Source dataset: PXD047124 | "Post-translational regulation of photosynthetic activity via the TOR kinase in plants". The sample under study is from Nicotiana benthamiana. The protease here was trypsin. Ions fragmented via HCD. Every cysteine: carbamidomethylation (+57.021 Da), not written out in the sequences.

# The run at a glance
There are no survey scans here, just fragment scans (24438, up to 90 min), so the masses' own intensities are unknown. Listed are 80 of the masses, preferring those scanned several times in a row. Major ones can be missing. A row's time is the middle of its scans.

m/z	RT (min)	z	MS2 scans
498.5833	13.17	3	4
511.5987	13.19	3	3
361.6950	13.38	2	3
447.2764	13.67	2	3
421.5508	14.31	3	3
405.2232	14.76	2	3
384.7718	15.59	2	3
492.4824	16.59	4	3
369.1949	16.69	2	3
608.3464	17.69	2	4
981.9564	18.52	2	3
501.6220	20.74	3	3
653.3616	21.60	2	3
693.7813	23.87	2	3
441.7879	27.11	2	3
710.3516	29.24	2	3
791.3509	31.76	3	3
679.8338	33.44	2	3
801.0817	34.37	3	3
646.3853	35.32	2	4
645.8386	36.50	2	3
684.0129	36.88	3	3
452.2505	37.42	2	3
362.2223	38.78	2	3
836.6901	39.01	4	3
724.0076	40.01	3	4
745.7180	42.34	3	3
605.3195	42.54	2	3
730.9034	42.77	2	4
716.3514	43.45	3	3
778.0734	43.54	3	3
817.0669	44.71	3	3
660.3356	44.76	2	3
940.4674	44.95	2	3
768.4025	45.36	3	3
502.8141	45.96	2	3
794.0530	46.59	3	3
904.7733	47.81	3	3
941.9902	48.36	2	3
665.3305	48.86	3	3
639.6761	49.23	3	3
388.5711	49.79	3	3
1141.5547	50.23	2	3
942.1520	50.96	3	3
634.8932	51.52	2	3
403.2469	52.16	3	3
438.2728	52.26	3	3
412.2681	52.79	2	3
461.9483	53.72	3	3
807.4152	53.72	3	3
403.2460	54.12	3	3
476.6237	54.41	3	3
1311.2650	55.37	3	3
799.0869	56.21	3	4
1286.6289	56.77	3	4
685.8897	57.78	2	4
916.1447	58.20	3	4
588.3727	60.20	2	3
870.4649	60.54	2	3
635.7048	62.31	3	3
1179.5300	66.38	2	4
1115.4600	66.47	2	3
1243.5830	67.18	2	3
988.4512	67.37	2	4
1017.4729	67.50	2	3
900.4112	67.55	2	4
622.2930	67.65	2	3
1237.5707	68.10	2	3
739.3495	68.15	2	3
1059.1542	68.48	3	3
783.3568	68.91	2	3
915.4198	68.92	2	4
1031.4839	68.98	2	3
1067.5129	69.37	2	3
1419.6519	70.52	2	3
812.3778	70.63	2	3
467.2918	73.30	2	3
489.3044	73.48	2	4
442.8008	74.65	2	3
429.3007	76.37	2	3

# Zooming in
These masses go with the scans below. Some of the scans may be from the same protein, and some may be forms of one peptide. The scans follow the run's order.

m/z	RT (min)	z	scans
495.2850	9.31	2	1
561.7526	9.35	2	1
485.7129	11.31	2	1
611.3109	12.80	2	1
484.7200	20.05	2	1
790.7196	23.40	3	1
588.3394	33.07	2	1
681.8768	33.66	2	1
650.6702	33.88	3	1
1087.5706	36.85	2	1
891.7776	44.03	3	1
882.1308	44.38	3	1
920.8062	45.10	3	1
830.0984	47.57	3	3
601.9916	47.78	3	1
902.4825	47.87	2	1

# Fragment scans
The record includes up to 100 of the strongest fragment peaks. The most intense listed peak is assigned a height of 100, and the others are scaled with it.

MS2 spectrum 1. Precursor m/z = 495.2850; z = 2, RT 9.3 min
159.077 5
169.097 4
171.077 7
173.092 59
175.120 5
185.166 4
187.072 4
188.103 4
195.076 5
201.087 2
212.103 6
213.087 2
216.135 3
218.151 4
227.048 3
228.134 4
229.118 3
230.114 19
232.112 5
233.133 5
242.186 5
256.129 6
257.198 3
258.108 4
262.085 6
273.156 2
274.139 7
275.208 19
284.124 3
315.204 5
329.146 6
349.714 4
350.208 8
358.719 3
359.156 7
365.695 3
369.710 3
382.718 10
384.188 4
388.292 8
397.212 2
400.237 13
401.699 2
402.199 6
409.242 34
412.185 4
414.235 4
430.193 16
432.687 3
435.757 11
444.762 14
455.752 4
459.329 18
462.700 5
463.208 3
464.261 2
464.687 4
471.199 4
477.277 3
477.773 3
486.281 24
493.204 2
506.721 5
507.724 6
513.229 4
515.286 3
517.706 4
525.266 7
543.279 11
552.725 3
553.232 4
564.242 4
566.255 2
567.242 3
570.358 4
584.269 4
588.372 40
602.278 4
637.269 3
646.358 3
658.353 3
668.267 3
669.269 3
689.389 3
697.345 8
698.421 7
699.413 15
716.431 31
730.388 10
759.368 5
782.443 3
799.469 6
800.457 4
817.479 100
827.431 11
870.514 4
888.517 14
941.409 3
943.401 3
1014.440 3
Ion assignments:
275.208: y2 +KK
388.292: y3 +L
459.329: y4 +A
588.372: y5 +E
716.431: y6 +Q
358.719: y6++
817.479: y7 +T
409.242: y7++
888.517: y8 +A
444.762: y8++
173.092: b2 +TA
274.139: b3 +T
402.199: b4 +Q
602.278: b6 +EA
257.198: y2-H2O
570.358: y5-H2O
698.421: y6-H2O
349.714: y6-H2O++
350.208: y6-NH3++
799.469: y7-H2O
800.457: y7-NH3
400.237: y7-H2O++
870.514: y8-H2O
435.757: y8-H2O++
256.129: b3-H2O
384.188: b4-H2O
513.229: b5-H2O
584.269: b6-H2O
486.281: parent-H2O++
201.087: int(EA)
212.103: int(TQ-H2O)
230.114: int(TQ)
242.186: int(LK)
258.108: int(QE)
329.146: int(QEA)
359.156: int(TQE)
430.193: int(ATQE)
Interpretation: TATQEALKK [very high, 99%]
Protein: WEB family protein At5g55860 (LOC104236459, A0A1U7XP09, Nicotiana sylvestris)

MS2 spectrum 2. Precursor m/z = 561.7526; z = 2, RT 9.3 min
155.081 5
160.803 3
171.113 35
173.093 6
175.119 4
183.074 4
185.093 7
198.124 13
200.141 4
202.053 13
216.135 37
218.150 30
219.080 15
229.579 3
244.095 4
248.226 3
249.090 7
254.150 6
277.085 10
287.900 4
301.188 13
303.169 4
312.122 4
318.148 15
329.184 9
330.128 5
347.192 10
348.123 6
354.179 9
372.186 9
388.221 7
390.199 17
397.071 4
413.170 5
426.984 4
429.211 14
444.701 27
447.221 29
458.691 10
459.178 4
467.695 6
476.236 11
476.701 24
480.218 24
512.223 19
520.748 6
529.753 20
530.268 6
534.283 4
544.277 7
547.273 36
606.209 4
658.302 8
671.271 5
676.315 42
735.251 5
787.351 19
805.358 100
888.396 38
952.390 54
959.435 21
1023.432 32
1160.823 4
Ion assignments:
218.150: y2 +AK
347.192: y3 +E
476.236: y4 +E
547.273: y5 +A
676.315: y6 +E
805.358: y7 +E
952.390: y8 +M(+15.99)
476.701: y8++
1023.432: y9 +A
512.223: y9++
171.113: b2 +VA
318.148: b3 +M(+15.99)
200.141: y2-H2O
329.184: y3-H2O
658.302: y6-H2O
787.351: y7-H2O
888.396: y8-CH4SO
444.701: y8-CH4SO++
467.695: y8-H2O++
959.435: y9-CH4SO
480.218: y9-CH4SO++
254.150: b3-CH4SO
529.753: parent-CH4SO++
219.080: int(AM(+15.99))
249.090: int(M(+15.99)E-CO)
277.085: int(M(+15.99)E)
312.122: int(EEA-H2O)
330.128: int(EEA)
348.123: int(AM(+15.99)E)
Interpretation: VAM(+15.99)EEAEEAK [very high, 99%]
Protein: WEB family protein At5g55860 (LOC104236459, A0A1U7XP09, Nicotiana sylvestris)

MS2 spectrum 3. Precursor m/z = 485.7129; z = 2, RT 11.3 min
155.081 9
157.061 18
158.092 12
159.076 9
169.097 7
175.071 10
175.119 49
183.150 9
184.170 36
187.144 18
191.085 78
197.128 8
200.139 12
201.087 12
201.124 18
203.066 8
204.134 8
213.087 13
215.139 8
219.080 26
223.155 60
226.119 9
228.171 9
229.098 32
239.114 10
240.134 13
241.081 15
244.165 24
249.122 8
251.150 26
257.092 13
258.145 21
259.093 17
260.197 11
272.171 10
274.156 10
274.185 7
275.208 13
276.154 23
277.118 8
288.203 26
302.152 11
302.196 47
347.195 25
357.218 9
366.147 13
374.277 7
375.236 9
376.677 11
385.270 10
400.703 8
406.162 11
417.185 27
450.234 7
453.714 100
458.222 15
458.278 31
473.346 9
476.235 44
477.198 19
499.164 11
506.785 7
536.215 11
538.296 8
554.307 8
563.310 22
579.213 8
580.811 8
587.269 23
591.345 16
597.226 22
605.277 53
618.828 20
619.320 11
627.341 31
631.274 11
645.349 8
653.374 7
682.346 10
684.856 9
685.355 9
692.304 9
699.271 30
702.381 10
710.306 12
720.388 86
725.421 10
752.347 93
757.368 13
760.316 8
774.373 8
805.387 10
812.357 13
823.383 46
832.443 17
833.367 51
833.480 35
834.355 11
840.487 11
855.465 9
Ion assignments:
276.154: y2 +EK
347.195: y3 +A
476.235: y4 +E
605.277: y5 +E
752.347: y6 +F
376.677: y6++
823.383: y7 +A
219.080: b2 +M(+15.99)A
366.147: b3 +F
258.145: y2-H2O
458.222: y4-H2O
587.269: y5-H2O
155.081: b2-CH4SO
302.152: b3-CH4SO
631.274: b6-CH4SO
760.316: b7-CH4SO
191.085: a2
453.714: parent-CH4SO++
477.198: parent-NH3++
406.162: int(FEE)
Interpretation: M(+15.99)AFEEAEK [very high, 99%]
Protein: WEB family protein At5g55860 (LOC104236459, A0A1U7XP09, Nicotiana sylvestris)

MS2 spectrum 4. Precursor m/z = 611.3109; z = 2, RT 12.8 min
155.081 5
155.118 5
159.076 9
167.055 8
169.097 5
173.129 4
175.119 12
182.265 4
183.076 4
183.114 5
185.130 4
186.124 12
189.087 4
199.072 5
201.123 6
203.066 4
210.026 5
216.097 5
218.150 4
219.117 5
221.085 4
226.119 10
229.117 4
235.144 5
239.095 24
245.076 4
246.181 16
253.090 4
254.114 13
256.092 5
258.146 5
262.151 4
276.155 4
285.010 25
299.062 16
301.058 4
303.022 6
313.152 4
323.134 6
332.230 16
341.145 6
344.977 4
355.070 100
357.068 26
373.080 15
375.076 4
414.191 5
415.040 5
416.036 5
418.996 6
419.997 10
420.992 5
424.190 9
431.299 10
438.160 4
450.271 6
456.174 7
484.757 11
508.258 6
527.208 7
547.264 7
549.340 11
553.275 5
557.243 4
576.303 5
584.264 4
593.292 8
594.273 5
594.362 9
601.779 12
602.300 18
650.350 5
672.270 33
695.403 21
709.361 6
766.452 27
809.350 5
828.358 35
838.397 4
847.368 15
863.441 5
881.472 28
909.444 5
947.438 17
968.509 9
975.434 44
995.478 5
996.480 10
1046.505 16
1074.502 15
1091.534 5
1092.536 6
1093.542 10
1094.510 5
Ion assignments:
332.230: y3 +GKK
431.299: y4 +V
594.362: y5 +Y
695.403: y6 +T
766.452: y7 +A
881.472: y8 +D
968.509: y9 +S
484.757: y9++
183.076: b2 +(-17.03)-QA
254.114: b3 +A
341.145: b4 +S
456.174: b5 +D
527.208: b6 +A
1093.542: y11-NH3
323.134: b4-H2O
438.160: b5-H2O
155.081: a2
226.119: a3
313.152: a4
602.300: parent-H2O++
Interpretation: (-17.03)-QAASDATYVGKK [very high, 99%]
Protein: Mitochondrial import receptor subunit TOM9-2-like (LOC104250129, A0A1U7YPI2, Nicotiana sylvestris)

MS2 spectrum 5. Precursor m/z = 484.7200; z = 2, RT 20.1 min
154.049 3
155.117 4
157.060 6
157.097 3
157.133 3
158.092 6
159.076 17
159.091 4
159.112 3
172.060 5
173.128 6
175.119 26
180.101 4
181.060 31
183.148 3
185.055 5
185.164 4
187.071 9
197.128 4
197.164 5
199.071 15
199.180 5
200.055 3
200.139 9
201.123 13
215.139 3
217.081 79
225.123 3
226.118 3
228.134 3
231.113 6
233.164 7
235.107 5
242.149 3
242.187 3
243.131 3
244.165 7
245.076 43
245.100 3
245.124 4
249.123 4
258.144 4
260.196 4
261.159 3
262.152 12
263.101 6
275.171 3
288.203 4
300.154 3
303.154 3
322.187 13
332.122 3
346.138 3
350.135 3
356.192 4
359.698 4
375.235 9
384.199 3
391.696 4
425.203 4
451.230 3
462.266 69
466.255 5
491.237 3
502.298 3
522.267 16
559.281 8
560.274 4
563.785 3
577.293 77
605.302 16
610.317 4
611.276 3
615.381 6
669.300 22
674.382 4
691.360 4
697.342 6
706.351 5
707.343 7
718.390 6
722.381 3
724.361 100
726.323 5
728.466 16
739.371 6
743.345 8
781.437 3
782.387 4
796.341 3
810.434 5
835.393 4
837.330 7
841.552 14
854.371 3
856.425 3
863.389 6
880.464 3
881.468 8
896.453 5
Ion assignments:
175.119: y1 +R
262.152: y2 +S
375.235: y3 +L
462.266: y4 +S
577.293: y5 +D
724.361: y6 +F
245.076: b2 +DE
158.092: y1-NH3
245.124: y2-NH3
559.281: y5-H2O
706.351: y6-H2O
835.393: y7-H2O
217.081: a2
173.128: int(SL-CO)
201.123: int(SL)
235.107: int(FD-CO)
263.101: int(FD)
332.122: int(FDS-H2O)
350.135: int(FDS)
Interpretation: DEFDSLSR [very high, 99%]
Protein: WEB family protein At5g55860 (LOC104236459, A0A1U7XP09, Nicotiana sylvestris)
Looks chimeric with: KLLLNQLK (2+), giving b2 242.187, y2 260.196, y4 502.298, y5 615.381, y6 728.466, y7 841.552

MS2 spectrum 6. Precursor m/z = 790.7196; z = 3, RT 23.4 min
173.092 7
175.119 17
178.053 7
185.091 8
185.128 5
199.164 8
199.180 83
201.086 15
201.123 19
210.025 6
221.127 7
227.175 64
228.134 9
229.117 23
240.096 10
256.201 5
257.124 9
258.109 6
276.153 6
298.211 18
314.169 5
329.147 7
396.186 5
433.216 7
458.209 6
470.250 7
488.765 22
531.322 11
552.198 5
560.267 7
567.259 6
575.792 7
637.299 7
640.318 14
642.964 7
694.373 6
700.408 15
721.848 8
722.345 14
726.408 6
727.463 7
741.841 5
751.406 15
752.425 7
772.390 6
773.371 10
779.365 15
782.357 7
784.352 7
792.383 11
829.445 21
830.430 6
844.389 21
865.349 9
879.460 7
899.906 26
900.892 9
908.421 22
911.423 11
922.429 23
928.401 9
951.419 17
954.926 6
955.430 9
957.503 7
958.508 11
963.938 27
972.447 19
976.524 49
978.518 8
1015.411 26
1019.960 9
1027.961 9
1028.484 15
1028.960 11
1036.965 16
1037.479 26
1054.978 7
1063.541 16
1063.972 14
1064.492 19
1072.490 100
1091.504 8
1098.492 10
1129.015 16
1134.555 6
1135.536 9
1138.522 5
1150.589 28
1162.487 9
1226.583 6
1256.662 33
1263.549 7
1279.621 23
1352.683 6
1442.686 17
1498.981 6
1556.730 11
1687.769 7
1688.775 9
Ion assignments:
276.153: y2 +EK
531.322: y4 +RV
751.406: y6 +GY
879.460: y7 +Q
976.524: y8 +P
488.765: y8++
1063.541: y9 +S
1150.589: y10 +S
575.792: y10++
1279.621: y11 +E
640.318: y11++
1442.686: y12 +Y
721.848: y12++
1556.730: y13 +N
1687.769: y14 +M
844.389: y14++
908.421: y15++ +Q
972.447: y16++ +Q
1036.965: y17++ +E
1072.490: y18++ +A
1129.015: y19++ +L
227.175: b2 +IL
298.211: b3 +A
1091.504: b9
958.508: y8-H2O
899.906: y15-NH3++
963.938: y16-NH3++
1027.961: y17-H2O++
1063.972: y18-NH3++
911.423: b8-NH3
199.180: a2
173.092: int(AE-CO)
185.091: int(SP)
185.128: int(LA)
201.086: int(AE)
201.123: int(VE-CO)
229.117: int(VE)
240.096: int(EQ-H2O)
257.124: int(QQ)
258.109: int(EQ)
314.169: int(LAE)
329.147: int(AEQ)
722.345: y12++ M+1
1688.775: y14 M+1
Interpretation: ILAEQQMNYESSPQGYRVEK [very high, 99%]
Protein: WEB family protein At5g55860 (LOC104236459, A0A1U7XP09, Nicotiana sylvestris)

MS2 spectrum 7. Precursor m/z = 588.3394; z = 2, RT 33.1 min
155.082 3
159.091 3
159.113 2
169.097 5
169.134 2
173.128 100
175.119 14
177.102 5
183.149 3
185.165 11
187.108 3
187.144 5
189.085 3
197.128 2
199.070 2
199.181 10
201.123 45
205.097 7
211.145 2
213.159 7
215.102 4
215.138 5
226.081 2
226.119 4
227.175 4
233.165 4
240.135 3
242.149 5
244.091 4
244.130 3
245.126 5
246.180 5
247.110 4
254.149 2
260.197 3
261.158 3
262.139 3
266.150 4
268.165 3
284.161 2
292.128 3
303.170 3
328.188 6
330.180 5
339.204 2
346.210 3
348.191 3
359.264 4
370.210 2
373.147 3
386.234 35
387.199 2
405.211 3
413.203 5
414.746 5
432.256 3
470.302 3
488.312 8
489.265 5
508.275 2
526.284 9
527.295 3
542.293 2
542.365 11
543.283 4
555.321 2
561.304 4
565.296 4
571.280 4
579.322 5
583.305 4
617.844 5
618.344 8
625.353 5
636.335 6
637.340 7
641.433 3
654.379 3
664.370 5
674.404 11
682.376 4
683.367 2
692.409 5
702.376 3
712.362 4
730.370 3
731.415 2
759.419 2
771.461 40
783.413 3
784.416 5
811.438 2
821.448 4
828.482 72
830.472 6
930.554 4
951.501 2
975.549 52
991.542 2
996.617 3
Ion assignments:
246.180: y2 +VK
359.264: y3 +L
488.312: y4 +E
674.404: y6 +SV
771.461: y7 +P
386.234: y7++
828.482: y8 +G
414.746: y8++
975.549: y9 +F
201.123: b2 +SL
348.191: b3 +F
405.211: b4 +G
470.302: y4-H2O
330.180: b3-H2O
387.199: b4-H2O
571.280: b6-H2O
173.128: a2
579.322: parent-H2O++
155.082: int(GP)
159.113: int(SV-CO)
169.097: int(SV-H2O)
177.102: int(FG-CO)
185.165: int(LV-CO)
187.108: int(SV)
205.097: int(FG)
213.159: int(LV)
233.165: int(LF-CO)
261.158: int(LF)
266.150: int(PSV-H2O)
284.161: int(PSV)
413.203: int(PSVE)
526.284: int(PSVEL)
625.353: int(PSVELV)
Interpretation: SLFGPSVELVK [very high, 99%]
Protein: Uncharacterized protein LOC107786630 (LOC107786630, A0A1S3ZHA1, Nicotiana tabacum)

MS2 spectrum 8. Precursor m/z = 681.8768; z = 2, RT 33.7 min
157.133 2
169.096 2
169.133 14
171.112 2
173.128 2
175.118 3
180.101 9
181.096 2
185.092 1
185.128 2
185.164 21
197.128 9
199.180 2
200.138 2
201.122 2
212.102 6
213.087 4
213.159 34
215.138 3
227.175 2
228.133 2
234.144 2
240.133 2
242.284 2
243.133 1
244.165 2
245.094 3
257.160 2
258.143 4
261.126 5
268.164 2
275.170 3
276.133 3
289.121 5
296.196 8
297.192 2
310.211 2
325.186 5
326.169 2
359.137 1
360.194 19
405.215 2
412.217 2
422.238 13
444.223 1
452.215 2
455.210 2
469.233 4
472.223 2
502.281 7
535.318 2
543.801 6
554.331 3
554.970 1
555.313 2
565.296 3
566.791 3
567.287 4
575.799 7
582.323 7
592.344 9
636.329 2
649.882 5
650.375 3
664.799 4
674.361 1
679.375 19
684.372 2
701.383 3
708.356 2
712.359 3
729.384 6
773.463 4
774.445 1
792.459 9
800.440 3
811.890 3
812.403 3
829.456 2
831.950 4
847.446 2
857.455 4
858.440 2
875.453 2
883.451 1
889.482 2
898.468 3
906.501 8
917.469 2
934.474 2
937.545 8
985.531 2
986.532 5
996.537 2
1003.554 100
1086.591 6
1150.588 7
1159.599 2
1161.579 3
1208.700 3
Ion assignments:
275.170: y2 +QK
422.238: y3 +F
535.318: y4 +I
592.344: y5 +G
679.375: y6 +S
792.459: y7 +I
906.501: y8 +N
1003.554: y9 +P
502.281: y9++
1150.588: y10 +M(+15.99)
575.799: y10++
213.159: b2 +VL
360.194: b3 +M(+15.99)
684.372: b6 +PNI
257.160: y2-H2O
258.143: y2-NH3
405.215: y3-NH3
774.445: y7-H2O
889.482: y8-NH3
986.532: y9-NH3
1086.591: y10-CH4SO
543.801: y10-CH4SO++
566.791: y10-H2O++
567.287: y10-NH3++
296.196: b3-CH4SO
185.164: a2
171.112: int(GI)
173.128: int(IS-CO)
200.138: int(NI-CO)
201.122: int(IS)
212.102: int(PN)
228.133: int(NI)
245.094: int(M(+15.99)P)
261.126: int(LM(+15.99))
276.133: int(FQ)
325.186: int(PNI)
359.137: int(M(+15.99)PN)
412.217: int(PNIS)
472.223: int(LM(+15.99)PN)
582.323: int(PNISGI)
Interpretation: VLM(+15.99)PNISGIFQK [very high, 99%]
Protein: WEB family protein At5g55860 (LOC104236459, A0A1U7XP09, Nicotiana sylvestris)

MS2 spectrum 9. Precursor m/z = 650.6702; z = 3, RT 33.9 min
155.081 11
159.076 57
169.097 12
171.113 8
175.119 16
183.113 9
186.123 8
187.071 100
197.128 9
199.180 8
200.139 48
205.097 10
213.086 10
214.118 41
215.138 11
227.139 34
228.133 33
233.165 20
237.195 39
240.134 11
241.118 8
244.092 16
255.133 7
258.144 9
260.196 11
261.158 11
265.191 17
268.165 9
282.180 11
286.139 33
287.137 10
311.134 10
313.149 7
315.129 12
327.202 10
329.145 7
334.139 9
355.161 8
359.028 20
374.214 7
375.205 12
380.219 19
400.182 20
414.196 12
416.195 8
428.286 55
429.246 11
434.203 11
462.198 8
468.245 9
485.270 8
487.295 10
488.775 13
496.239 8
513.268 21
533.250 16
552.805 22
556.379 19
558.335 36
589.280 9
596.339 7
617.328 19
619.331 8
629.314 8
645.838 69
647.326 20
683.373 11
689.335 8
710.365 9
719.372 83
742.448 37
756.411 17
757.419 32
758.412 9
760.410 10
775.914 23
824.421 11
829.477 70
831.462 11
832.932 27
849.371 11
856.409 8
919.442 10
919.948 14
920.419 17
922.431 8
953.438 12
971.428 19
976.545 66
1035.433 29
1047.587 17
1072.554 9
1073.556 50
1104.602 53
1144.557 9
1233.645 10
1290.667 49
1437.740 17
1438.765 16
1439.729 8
Ion assignments:
260.196: y2 +IK
428.286: y4 +PA
556.379: y5 +K
742.448: y7 +GE
829.477: y8 +S
976.545: y9 +F
488.775: y9++
1047.587: y10 +A
1104.602: y11 +G
552.805: y11++
1233.645: y12 +E
617.328: y12++
1290.667: y13 +G
645.838: y13++
1437.740: y14 +F
719.372: y14++
775.914: y15++ +L
832.932: y16++ +N
187.071: b2 +DA
286.139: b3 +V
400.182: b4 +N
513.268: b5 +L
710.365: y14-H2O++
824.421: y16-NH3++
496.239: b5-NH3
159.076: a2
258.144: a3
485.270: a5
169.097: int(PA)
171.113: int(AV)
186.123: int(VN-CO)
200.139: int(NL-CO)
205.097: int(FG)
214.118: int(VN)
228.133: int(NL)
233.165: int(LF-CO)
244.092: int(GEG)
261.158: int(LF)
282.180: int(PAI)
315.129: int(GEGA)
327.202: int(VNL)
334.139: int(FGE)
375.205: int(NLF)
Interpretation: DAVNLFGEGAFSGEKPAIK [very high, 99%]
Protein: WEB family protein At5g55860 (LOC104236459, A0A1U7XP09, Nicotiana sylvestris)

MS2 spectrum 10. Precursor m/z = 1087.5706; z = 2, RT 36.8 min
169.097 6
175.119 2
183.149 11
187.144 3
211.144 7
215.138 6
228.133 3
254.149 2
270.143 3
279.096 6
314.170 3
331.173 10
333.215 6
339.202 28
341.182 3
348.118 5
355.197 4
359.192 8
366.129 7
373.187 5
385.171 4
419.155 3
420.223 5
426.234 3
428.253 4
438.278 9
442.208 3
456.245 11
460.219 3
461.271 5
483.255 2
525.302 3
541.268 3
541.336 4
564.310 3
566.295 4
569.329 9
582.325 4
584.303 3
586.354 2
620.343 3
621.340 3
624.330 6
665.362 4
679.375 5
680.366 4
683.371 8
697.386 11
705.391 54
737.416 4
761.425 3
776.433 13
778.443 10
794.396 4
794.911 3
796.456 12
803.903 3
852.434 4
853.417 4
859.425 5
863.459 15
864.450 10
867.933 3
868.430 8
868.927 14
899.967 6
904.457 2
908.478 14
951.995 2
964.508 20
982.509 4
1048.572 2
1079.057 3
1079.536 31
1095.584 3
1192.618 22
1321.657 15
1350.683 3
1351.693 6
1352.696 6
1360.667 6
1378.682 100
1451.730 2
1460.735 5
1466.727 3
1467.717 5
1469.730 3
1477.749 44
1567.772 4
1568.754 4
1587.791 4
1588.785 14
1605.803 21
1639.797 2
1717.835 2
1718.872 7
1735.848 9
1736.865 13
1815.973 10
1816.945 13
Ion assignments:
333.215: y3 +SVK
461.271: y4 +Q
705.391: y6 +PF
776.433: y7 +A
863.459: y8 +S
964.508: y9 +T
1079.536: y10 +D
1192.618: y11 +I
1321.657: y12 +E
1378.682: y13 +G
1477.749: y14 +V
1605.803: y15 +Q
1718.872: y16 +I
908.478: y17++ +P
951.995: y18++ +S
215.138: b2 +IT
359.192: b4 +GS
456.245: b5 +P
569.329: b6 +I
697.386: b7 +Q
796.456: b8 +V
982.509: b10 +GE
1469.730: b15
1360.667: y13-H2O
1460.735: y14-NH3
1587.791: y15-H2O
1588.785: y15-NH3
794.396: y15-H2O++
899.967: y17-NH3++
254.149: b3-H2O
341.182: b4-H2O
679.375: b7-H2O
680.366: b7-NH3
778.443: b8-H2O
1451.730: b15-H2O
187.144: a2
428.253: a5
541.336: a6
1079.057: parent-NH3++
169.097: int(AP)
183.149: int(PI-CO)
211.144: int(PI)
228.133: int(QV)
339.202: int(PIQ)
355.197: int(GSPI)
373.187: int(PFQ)
426.234: int(SPIQ)
460.219: int(PFQS)
624.330: int(PIQVGE)
Interpretation: ITGSPIQVGEIDTSAPFQSVK [very high, 99%]
Protein: WEB family protein At5g55860 (LOC104236459, A0A1U7XP09, Nicotiana sylvestris)

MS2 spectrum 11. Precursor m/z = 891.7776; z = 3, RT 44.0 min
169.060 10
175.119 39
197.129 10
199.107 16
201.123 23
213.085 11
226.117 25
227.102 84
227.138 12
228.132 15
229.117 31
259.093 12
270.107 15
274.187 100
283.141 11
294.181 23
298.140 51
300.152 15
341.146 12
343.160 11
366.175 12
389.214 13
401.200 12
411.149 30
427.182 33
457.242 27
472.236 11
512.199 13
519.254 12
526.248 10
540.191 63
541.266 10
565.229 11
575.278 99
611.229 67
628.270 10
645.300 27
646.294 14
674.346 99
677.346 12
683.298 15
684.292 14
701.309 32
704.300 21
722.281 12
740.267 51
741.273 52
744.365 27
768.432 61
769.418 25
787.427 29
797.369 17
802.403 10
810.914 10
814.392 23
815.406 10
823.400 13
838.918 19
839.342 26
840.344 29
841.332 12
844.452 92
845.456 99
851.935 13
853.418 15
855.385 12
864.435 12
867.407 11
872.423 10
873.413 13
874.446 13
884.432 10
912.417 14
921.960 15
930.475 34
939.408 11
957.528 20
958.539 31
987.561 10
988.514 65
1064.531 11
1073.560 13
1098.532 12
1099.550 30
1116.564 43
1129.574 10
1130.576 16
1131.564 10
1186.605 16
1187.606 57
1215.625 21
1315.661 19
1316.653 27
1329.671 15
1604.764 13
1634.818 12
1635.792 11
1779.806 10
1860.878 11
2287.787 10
Ion assignments:
294.181: y2 +FK
457.242: y3 +Y
768.432: y6 +PTL
988.514: y8 +GY
1116.564: y9 +Q
1215.625: y10 +V
1329.671: y11 +N
1634.818: y14 +GTF
930.475: y16++ +PQ
1187.606: y21++
229.117: b2 +ID
300.152: b3 +A
401.200: b4 +T
472.236: b5 +A
701.309: b7 +ND
814.392: b8 +I
1099.550: y9-NH3
873.413: y15-NH3++
921.960: y16-NH3++
683.298: b7-H2O
684.292: b7-NH3
797.369: b8-NH3
201.123: a2
283.141: int(PQG)
343.160: int(NDI)
645.300: int(PQGTFN)
Interpretation: IDATANDIPQGTFNVQGYPTLYFK [very high, 99%]
Protein: Protein disulfide-isomerase (PDI1, A0A9E7VCC7, Nicotiana benthamiana)

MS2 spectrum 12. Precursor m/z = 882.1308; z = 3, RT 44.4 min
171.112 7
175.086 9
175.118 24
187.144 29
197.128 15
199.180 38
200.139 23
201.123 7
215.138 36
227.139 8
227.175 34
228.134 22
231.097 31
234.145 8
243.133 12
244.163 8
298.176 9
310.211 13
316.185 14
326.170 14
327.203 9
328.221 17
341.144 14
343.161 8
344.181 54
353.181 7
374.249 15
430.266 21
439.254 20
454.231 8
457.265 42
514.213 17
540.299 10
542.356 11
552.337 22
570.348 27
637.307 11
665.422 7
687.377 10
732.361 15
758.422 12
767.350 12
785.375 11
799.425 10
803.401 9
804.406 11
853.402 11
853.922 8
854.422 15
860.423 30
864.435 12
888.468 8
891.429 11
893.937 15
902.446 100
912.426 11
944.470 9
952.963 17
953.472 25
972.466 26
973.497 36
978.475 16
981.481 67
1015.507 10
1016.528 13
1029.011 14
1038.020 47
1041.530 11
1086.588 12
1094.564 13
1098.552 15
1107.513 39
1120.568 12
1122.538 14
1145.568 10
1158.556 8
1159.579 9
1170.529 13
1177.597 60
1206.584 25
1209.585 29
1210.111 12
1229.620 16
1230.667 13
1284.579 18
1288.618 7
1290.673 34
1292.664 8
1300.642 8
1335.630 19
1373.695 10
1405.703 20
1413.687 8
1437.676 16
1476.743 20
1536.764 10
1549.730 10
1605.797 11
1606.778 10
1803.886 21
Ion assignments:
175.118: y1 +R
374.249: y3 +AK
732.361: y6 +NED
860.423: y7 +Q
973.497: y8 +L
1120.568: y9 +F
1177.597: y10 +G
1290.673: y11 +L
1405.703: y12 +D
1476.743: y13 +A
1605.797: y14 +E
803.401: y14++
853.922: y15++ +T
1803.886: y16 +P
902.446: y16++
952.963: y17++ +T
981.481: y18++ +G
1038.020: y19++ +L
1094.564: y20++ +L
227.175: b2 +LL
328.221: b3 +T
457.265: b4 +E
570.348: b5 +L
1159.579: y10-H2O
893.937: y16-NH3++
972.466: y18-H2O++
1029.011: y19-H2O++
310.211: b3-H2O
439.254: b4-H2O
552.337: b5-H2O
665.422: b6-H2O
199.180: a2
542.356: a5
171.112: int(LG)
187.144: int(LT-CO)
197.128: int(LT-H2O)
200.139: int(AK)
215.138: int(LT)
231.097: int(TE)
243.133: int(EL)
326.170: int(LTE-H2O)
344.181: int(LTE)
514.213: int(PTEAD)
854.422: y15++ M+1
953.472: y17++ M+1
Interpretation: LLTELLGTPTEADLGFLQNEDAKR [very high, 99%]
Protein: Mitogen-activated protein kinase (LOC107821857, Q40598, Nicotiana tabacum)

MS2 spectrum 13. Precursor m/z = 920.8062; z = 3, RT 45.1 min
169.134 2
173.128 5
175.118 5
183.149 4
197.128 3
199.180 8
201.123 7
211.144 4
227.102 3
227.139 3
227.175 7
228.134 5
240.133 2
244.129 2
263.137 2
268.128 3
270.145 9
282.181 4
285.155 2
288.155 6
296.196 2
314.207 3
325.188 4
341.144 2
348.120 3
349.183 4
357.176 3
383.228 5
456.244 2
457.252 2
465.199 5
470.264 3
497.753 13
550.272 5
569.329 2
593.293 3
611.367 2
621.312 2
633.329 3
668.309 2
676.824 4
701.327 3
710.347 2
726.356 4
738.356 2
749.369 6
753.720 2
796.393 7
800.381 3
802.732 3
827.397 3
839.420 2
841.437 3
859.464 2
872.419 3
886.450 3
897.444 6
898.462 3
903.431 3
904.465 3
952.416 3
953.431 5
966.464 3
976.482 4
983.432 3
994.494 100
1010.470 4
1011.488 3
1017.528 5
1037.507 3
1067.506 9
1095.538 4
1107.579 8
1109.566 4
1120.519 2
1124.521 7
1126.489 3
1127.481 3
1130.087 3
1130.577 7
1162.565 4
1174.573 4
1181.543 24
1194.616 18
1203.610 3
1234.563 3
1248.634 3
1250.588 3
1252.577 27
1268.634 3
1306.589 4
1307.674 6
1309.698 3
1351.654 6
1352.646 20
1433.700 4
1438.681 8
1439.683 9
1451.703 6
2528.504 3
Ion assignments:
175.118: y1 +R
349.183: y3 +SS
227.175: b2 +LI
314.207: b3 +S
611.367: b6 +SPL
859.464: b8 +TM(+15.99)
1017.528: b10 +AS
1352.646: b13 +YGD
1451.703: b14 +V
296.196: b3-H2O
383.228: b4-H2O
841.437: b8-H2O
1162.565: b11-H2O
1433.700: b14-H2O
199.180: a2
Interpretation: LISSPLTM(+15.99)ASYGDVLSLPTYDAVSSR at M+1 [high, 90%]
Protein: Mitochondrial-processing peptidase subunit alpha-like (LOC104231851, A0A1U7X9T2, Nicotiana sylvestris)

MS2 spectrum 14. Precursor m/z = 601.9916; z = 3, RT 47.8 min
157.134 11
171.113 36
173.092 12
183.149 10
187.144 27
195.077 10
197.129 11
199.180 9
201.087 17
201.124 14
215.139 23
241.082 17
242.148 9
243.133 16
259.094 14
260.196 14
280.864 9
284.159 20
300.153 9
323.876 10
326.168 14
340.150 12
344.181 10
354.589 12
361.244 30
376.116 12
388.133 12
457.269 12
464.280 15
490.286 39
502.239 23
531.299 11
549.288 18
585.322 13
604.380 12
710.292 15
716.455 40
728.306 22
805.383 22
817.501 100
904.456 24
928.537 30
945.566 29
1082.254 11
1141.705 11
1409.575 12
Ion assignments:
260.196: y2 +LK
361.244: y3 +T
490.286: y4 +E
716.455: y6 +LL
817.501: y7 +T
945.566: y8 +Q
171.113: b2 +VA
300.153: b3 +E
928.537: y8-NH3
464.280: y8-H2O++
728.306: b7-H2O
173.092: int(AE-CO)
187.144: int(TL-CO)
197.129: int(TL-H2O)
201.087: int(AE)
215.139: int(TL)
241.082: int(EE-H2O)
242.148: int(LQ)
243.133: int(LE)
259.094: int(EE)
326.168: int(LET-H2O)
344.181: int(LET)
388.133: int(EEE)
Interpretation: VAEEESTLQTLLETLK [very high, 99%]
Protein: WEB family protein At5g55860 (LOC104236459, A0A1U7XP09, Nicotiana sylvestris)

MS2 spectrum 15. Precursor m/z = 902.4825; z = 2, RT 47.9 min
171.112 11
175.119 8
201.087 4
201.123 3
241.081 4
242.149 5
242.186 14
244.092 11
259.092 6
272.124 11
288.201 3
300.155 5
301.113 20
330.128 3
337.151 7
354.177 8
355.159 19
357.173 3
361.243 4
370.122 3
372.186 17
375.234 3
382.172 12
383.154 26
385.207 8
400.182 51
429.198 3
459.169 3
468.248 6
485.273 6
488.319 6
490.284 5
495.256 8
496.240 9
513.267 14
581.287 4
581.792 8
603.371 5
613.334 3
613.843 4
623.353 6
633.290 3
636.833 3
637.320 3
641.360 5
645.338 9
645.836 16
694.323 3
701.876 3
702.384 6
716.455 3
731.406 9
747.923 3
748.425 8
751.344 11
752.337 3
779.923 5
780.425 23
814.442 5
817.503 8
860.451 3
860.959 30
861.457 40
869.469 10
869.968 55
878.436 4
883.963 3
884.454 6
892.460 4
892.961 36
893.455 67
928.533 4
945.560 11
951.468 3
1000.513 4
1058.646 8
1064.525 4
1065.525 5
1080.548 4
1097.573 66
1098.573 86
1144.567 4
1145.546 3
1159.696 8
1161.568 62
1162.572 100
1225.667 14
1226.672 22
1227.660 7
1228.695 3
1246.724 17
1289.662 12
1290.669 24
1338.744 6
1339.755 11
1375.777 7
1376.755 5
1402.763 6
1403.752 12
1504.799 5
Same neutral mass as scan 14, in a different charge state and at about the same time. Shared peaks include that scan's b2, b3, y3, y4, y6, y7 and y8.
Ion assignments:
361.243: y3 +TLK
490.284: y4 +E
603.371: y5 +L
716.455: y6 +L
817.503: y7 +T
945.560: y8 +Q
1058.646: y9 +L
1159.696: y10 +T
1246.724: y11 +S
1375.777: y12 +E
1504.799: y13 +E
171.112: b2 +VA
300.155: b3 +E
429.198: b4 +E
242.186: y2-H2O
928.533: y8-NH3
Interpretation: VAEEESTLQTLLETLK [high, 90%]
Protein: WEB family protein At5g55860 (LOC104236459, A0A1U7XP09, Nicotiana sylvestris)

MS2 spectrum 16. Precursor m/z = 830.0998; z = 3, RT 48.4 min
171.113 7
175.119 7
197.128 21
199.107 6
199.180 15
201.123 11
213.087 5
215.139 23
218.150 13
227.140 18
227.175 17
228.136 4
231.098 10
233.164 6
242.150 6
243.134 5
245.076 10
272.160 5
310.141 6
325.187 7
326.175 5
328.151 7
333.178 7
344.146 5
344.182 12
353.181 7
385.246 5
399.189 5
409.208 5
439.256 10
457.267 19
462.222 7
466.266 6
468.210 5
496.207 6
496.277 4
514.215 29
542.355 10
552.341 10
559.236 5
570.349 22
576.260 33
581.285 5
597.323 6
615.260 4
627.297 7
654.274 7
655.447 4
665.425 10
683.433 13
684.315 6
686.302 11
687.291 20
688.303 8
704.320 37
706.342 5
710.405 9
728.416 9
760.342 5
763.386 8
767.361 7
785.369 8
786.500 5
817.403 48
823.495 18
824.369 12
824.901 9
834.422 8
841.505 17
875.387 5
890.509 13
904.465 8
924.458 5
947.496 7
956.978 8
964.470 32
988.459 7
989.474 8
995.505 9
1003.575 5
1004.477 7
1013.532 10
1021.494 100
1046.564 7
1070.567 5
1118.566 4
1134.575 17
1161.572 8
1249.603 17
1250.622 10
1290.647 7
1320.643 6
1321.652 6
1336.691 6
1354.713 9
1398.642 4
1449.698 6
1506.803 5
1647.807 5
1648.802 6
Against scan 12, the neutral mass is about 156.09 Da lighter. The peaks in common include that scan's b2, b4 and b5. Shifted by that mass: scan 12's y3 to 218.150 (y2 here), y6 to 576.260 (y5 here), y7 to 704.320 (y6 here), y8 to 817.403 (y7 here), y9 to 964.470 (y8 here).
Ion assignments:
218.150: y2 +AK
333.178: y3 +D
462.222: y4 +E
576.260: y5 +N
704.320: y6 +Q
817.403: y7 +L
409.208: y7++
964.470: y8 +F
1021.494: y9 +G
1134.575: y10 +L
1249.603: y11 +D
1320.643: y12 +A
1449.698: y13 +E
1647.807: y15 +PT
227.175: b2 +LL
457.267: b4 +TE
570.349: b5 +L
683.433: b6 +L
841.505: b8 +GT
1354.713: b13
201.123: y2-NH3
559.236: y5-NH3
686.302: y6-H2O
687.291: y6-NH3
344.146: y6-NH3++
1004.477: y9-NH3
767.361: y14-NH3++
439.256: b4-H2O
552.341: b5-H2O
665.425: b6-H2O
823.495: b8-H2O
1336.691: b13-H2O
1506.803: b15-H2O
199.180: a2
542.355: a5
171.113: int(LG)
197.128: int(LT-H2O)
199.107: int(TP)
213.087: int(TE-H2O)
215.139: int(LT)
231.098: int(TE)
242.150: int(LQ)
243.134: int(EL)
245.076: int(ED)
272.160: int(LGT)
310.141: int(PTE-H2O)
328.151: int(PTE)
344.182: int(LTE)
385.246: int(LLGT)
399.189: int(PTEA)
514.215: int(PTEAD)
627.297: int(PTEADL)
1321.652: y12 M+1
1648.802: y15 M+1
Interpretation: LLTELLGTPTEADLGFLQNEDAK [very high, 99%]
Protein: Mitogen-activated protein kinase (LOC107821857, Q40598, Nicotiana tabacum)

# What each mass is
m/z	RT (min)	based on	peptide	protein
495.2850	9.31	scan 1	TATQEALKK	WEB family protein At5g55860 (A0A1U7XP09)
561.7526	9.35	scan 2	VAM(+15.99)EEAEEAK	WEB family protein At5g55860 (A0A1U7XP09)
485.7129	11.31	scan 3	M(+15.99)AFEEAEK	WEB family protein At5g55860 (A0A1U7XP09)
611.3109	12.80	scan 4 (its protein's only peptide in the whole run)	(-17.03)-QAASDATYVGKK	Mitochondrial import receptor subunit TOM9-2-like (A0A1U7YPI2) (rests on one peptide)
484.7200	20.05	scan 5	DEFDSLSR	WEB family protein At5g55860 (A0A1U7XP09)
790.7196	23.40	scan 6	ILAEQQMNYESSPQGYRVEK	WEB family protein At5g55860 (A0A1U7XP09)
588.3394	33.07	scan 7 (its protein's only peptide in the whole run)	SLFGPSVELVK	Uncharacterized protein LOC107786630 (A0A1S3ZHA1) (rests on one peptide)
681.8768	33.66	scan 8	VLM(+15.99)PNISGIFQK	WEB family protein At5g55860 (A0A1U7XP09)
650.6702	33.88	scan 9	DAVNLFGEGAFSGEKPAIK	WEB family protein At5g55860 (A0A1U7XP09)
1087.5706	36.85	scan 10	ITGSPIQVGEIDTSAPFQSVK	WEB family protein At5g55860 (A0A1U7XP09)
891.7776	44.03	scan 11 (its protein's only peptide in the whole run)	IDATANDIPQGTFNVQGYPTLYFK	PDI1 (rests on one peptide)
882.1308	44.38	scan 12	LLTELLGTPTEADLGFLQNEDAKR	Mitogen-activated protein kinase (Q40598)
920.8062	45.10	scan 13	LISSPLTM(+15.99)ASYGDVLSLPTYDAVSSR at M+1	Mitochondrial-processing peptidase subunit alpha-like (A0A1U7X9T2)
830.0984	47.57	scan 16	LLTELLGTPTEADLGFLQNEDAK	Mitogen-activated protein kinase (Q40598)
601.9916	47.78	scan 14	VAEEESTLQTLLETLK	WEB family protein At5g55860 (A0A1U7XP09)
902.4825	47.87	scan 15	VAEEESTLQTLLETLK	WEB family protein At5g55860 (A0A1U7XP09)

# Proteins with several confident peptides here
- Scans 1, 2, 3, 5, 6, 8, 9, 10, 14 and 15: 9 peptides of WEB family protein At5g55860 (LOC104236459, A0A1U7XP09, Nicotiana sylvestris). These scans cover residues 9-48, 320-335, 427-434, 438-447, 483-490, 536-544, 577-596 and 644-655 of its 675 residues.
- Scans 12 and 16: 2 peptides of Mitogen-activated protein kinase (LOC107821857, Q40598, Nicotiana tabacum). These scans cover residues 255-278 of its 375 residues.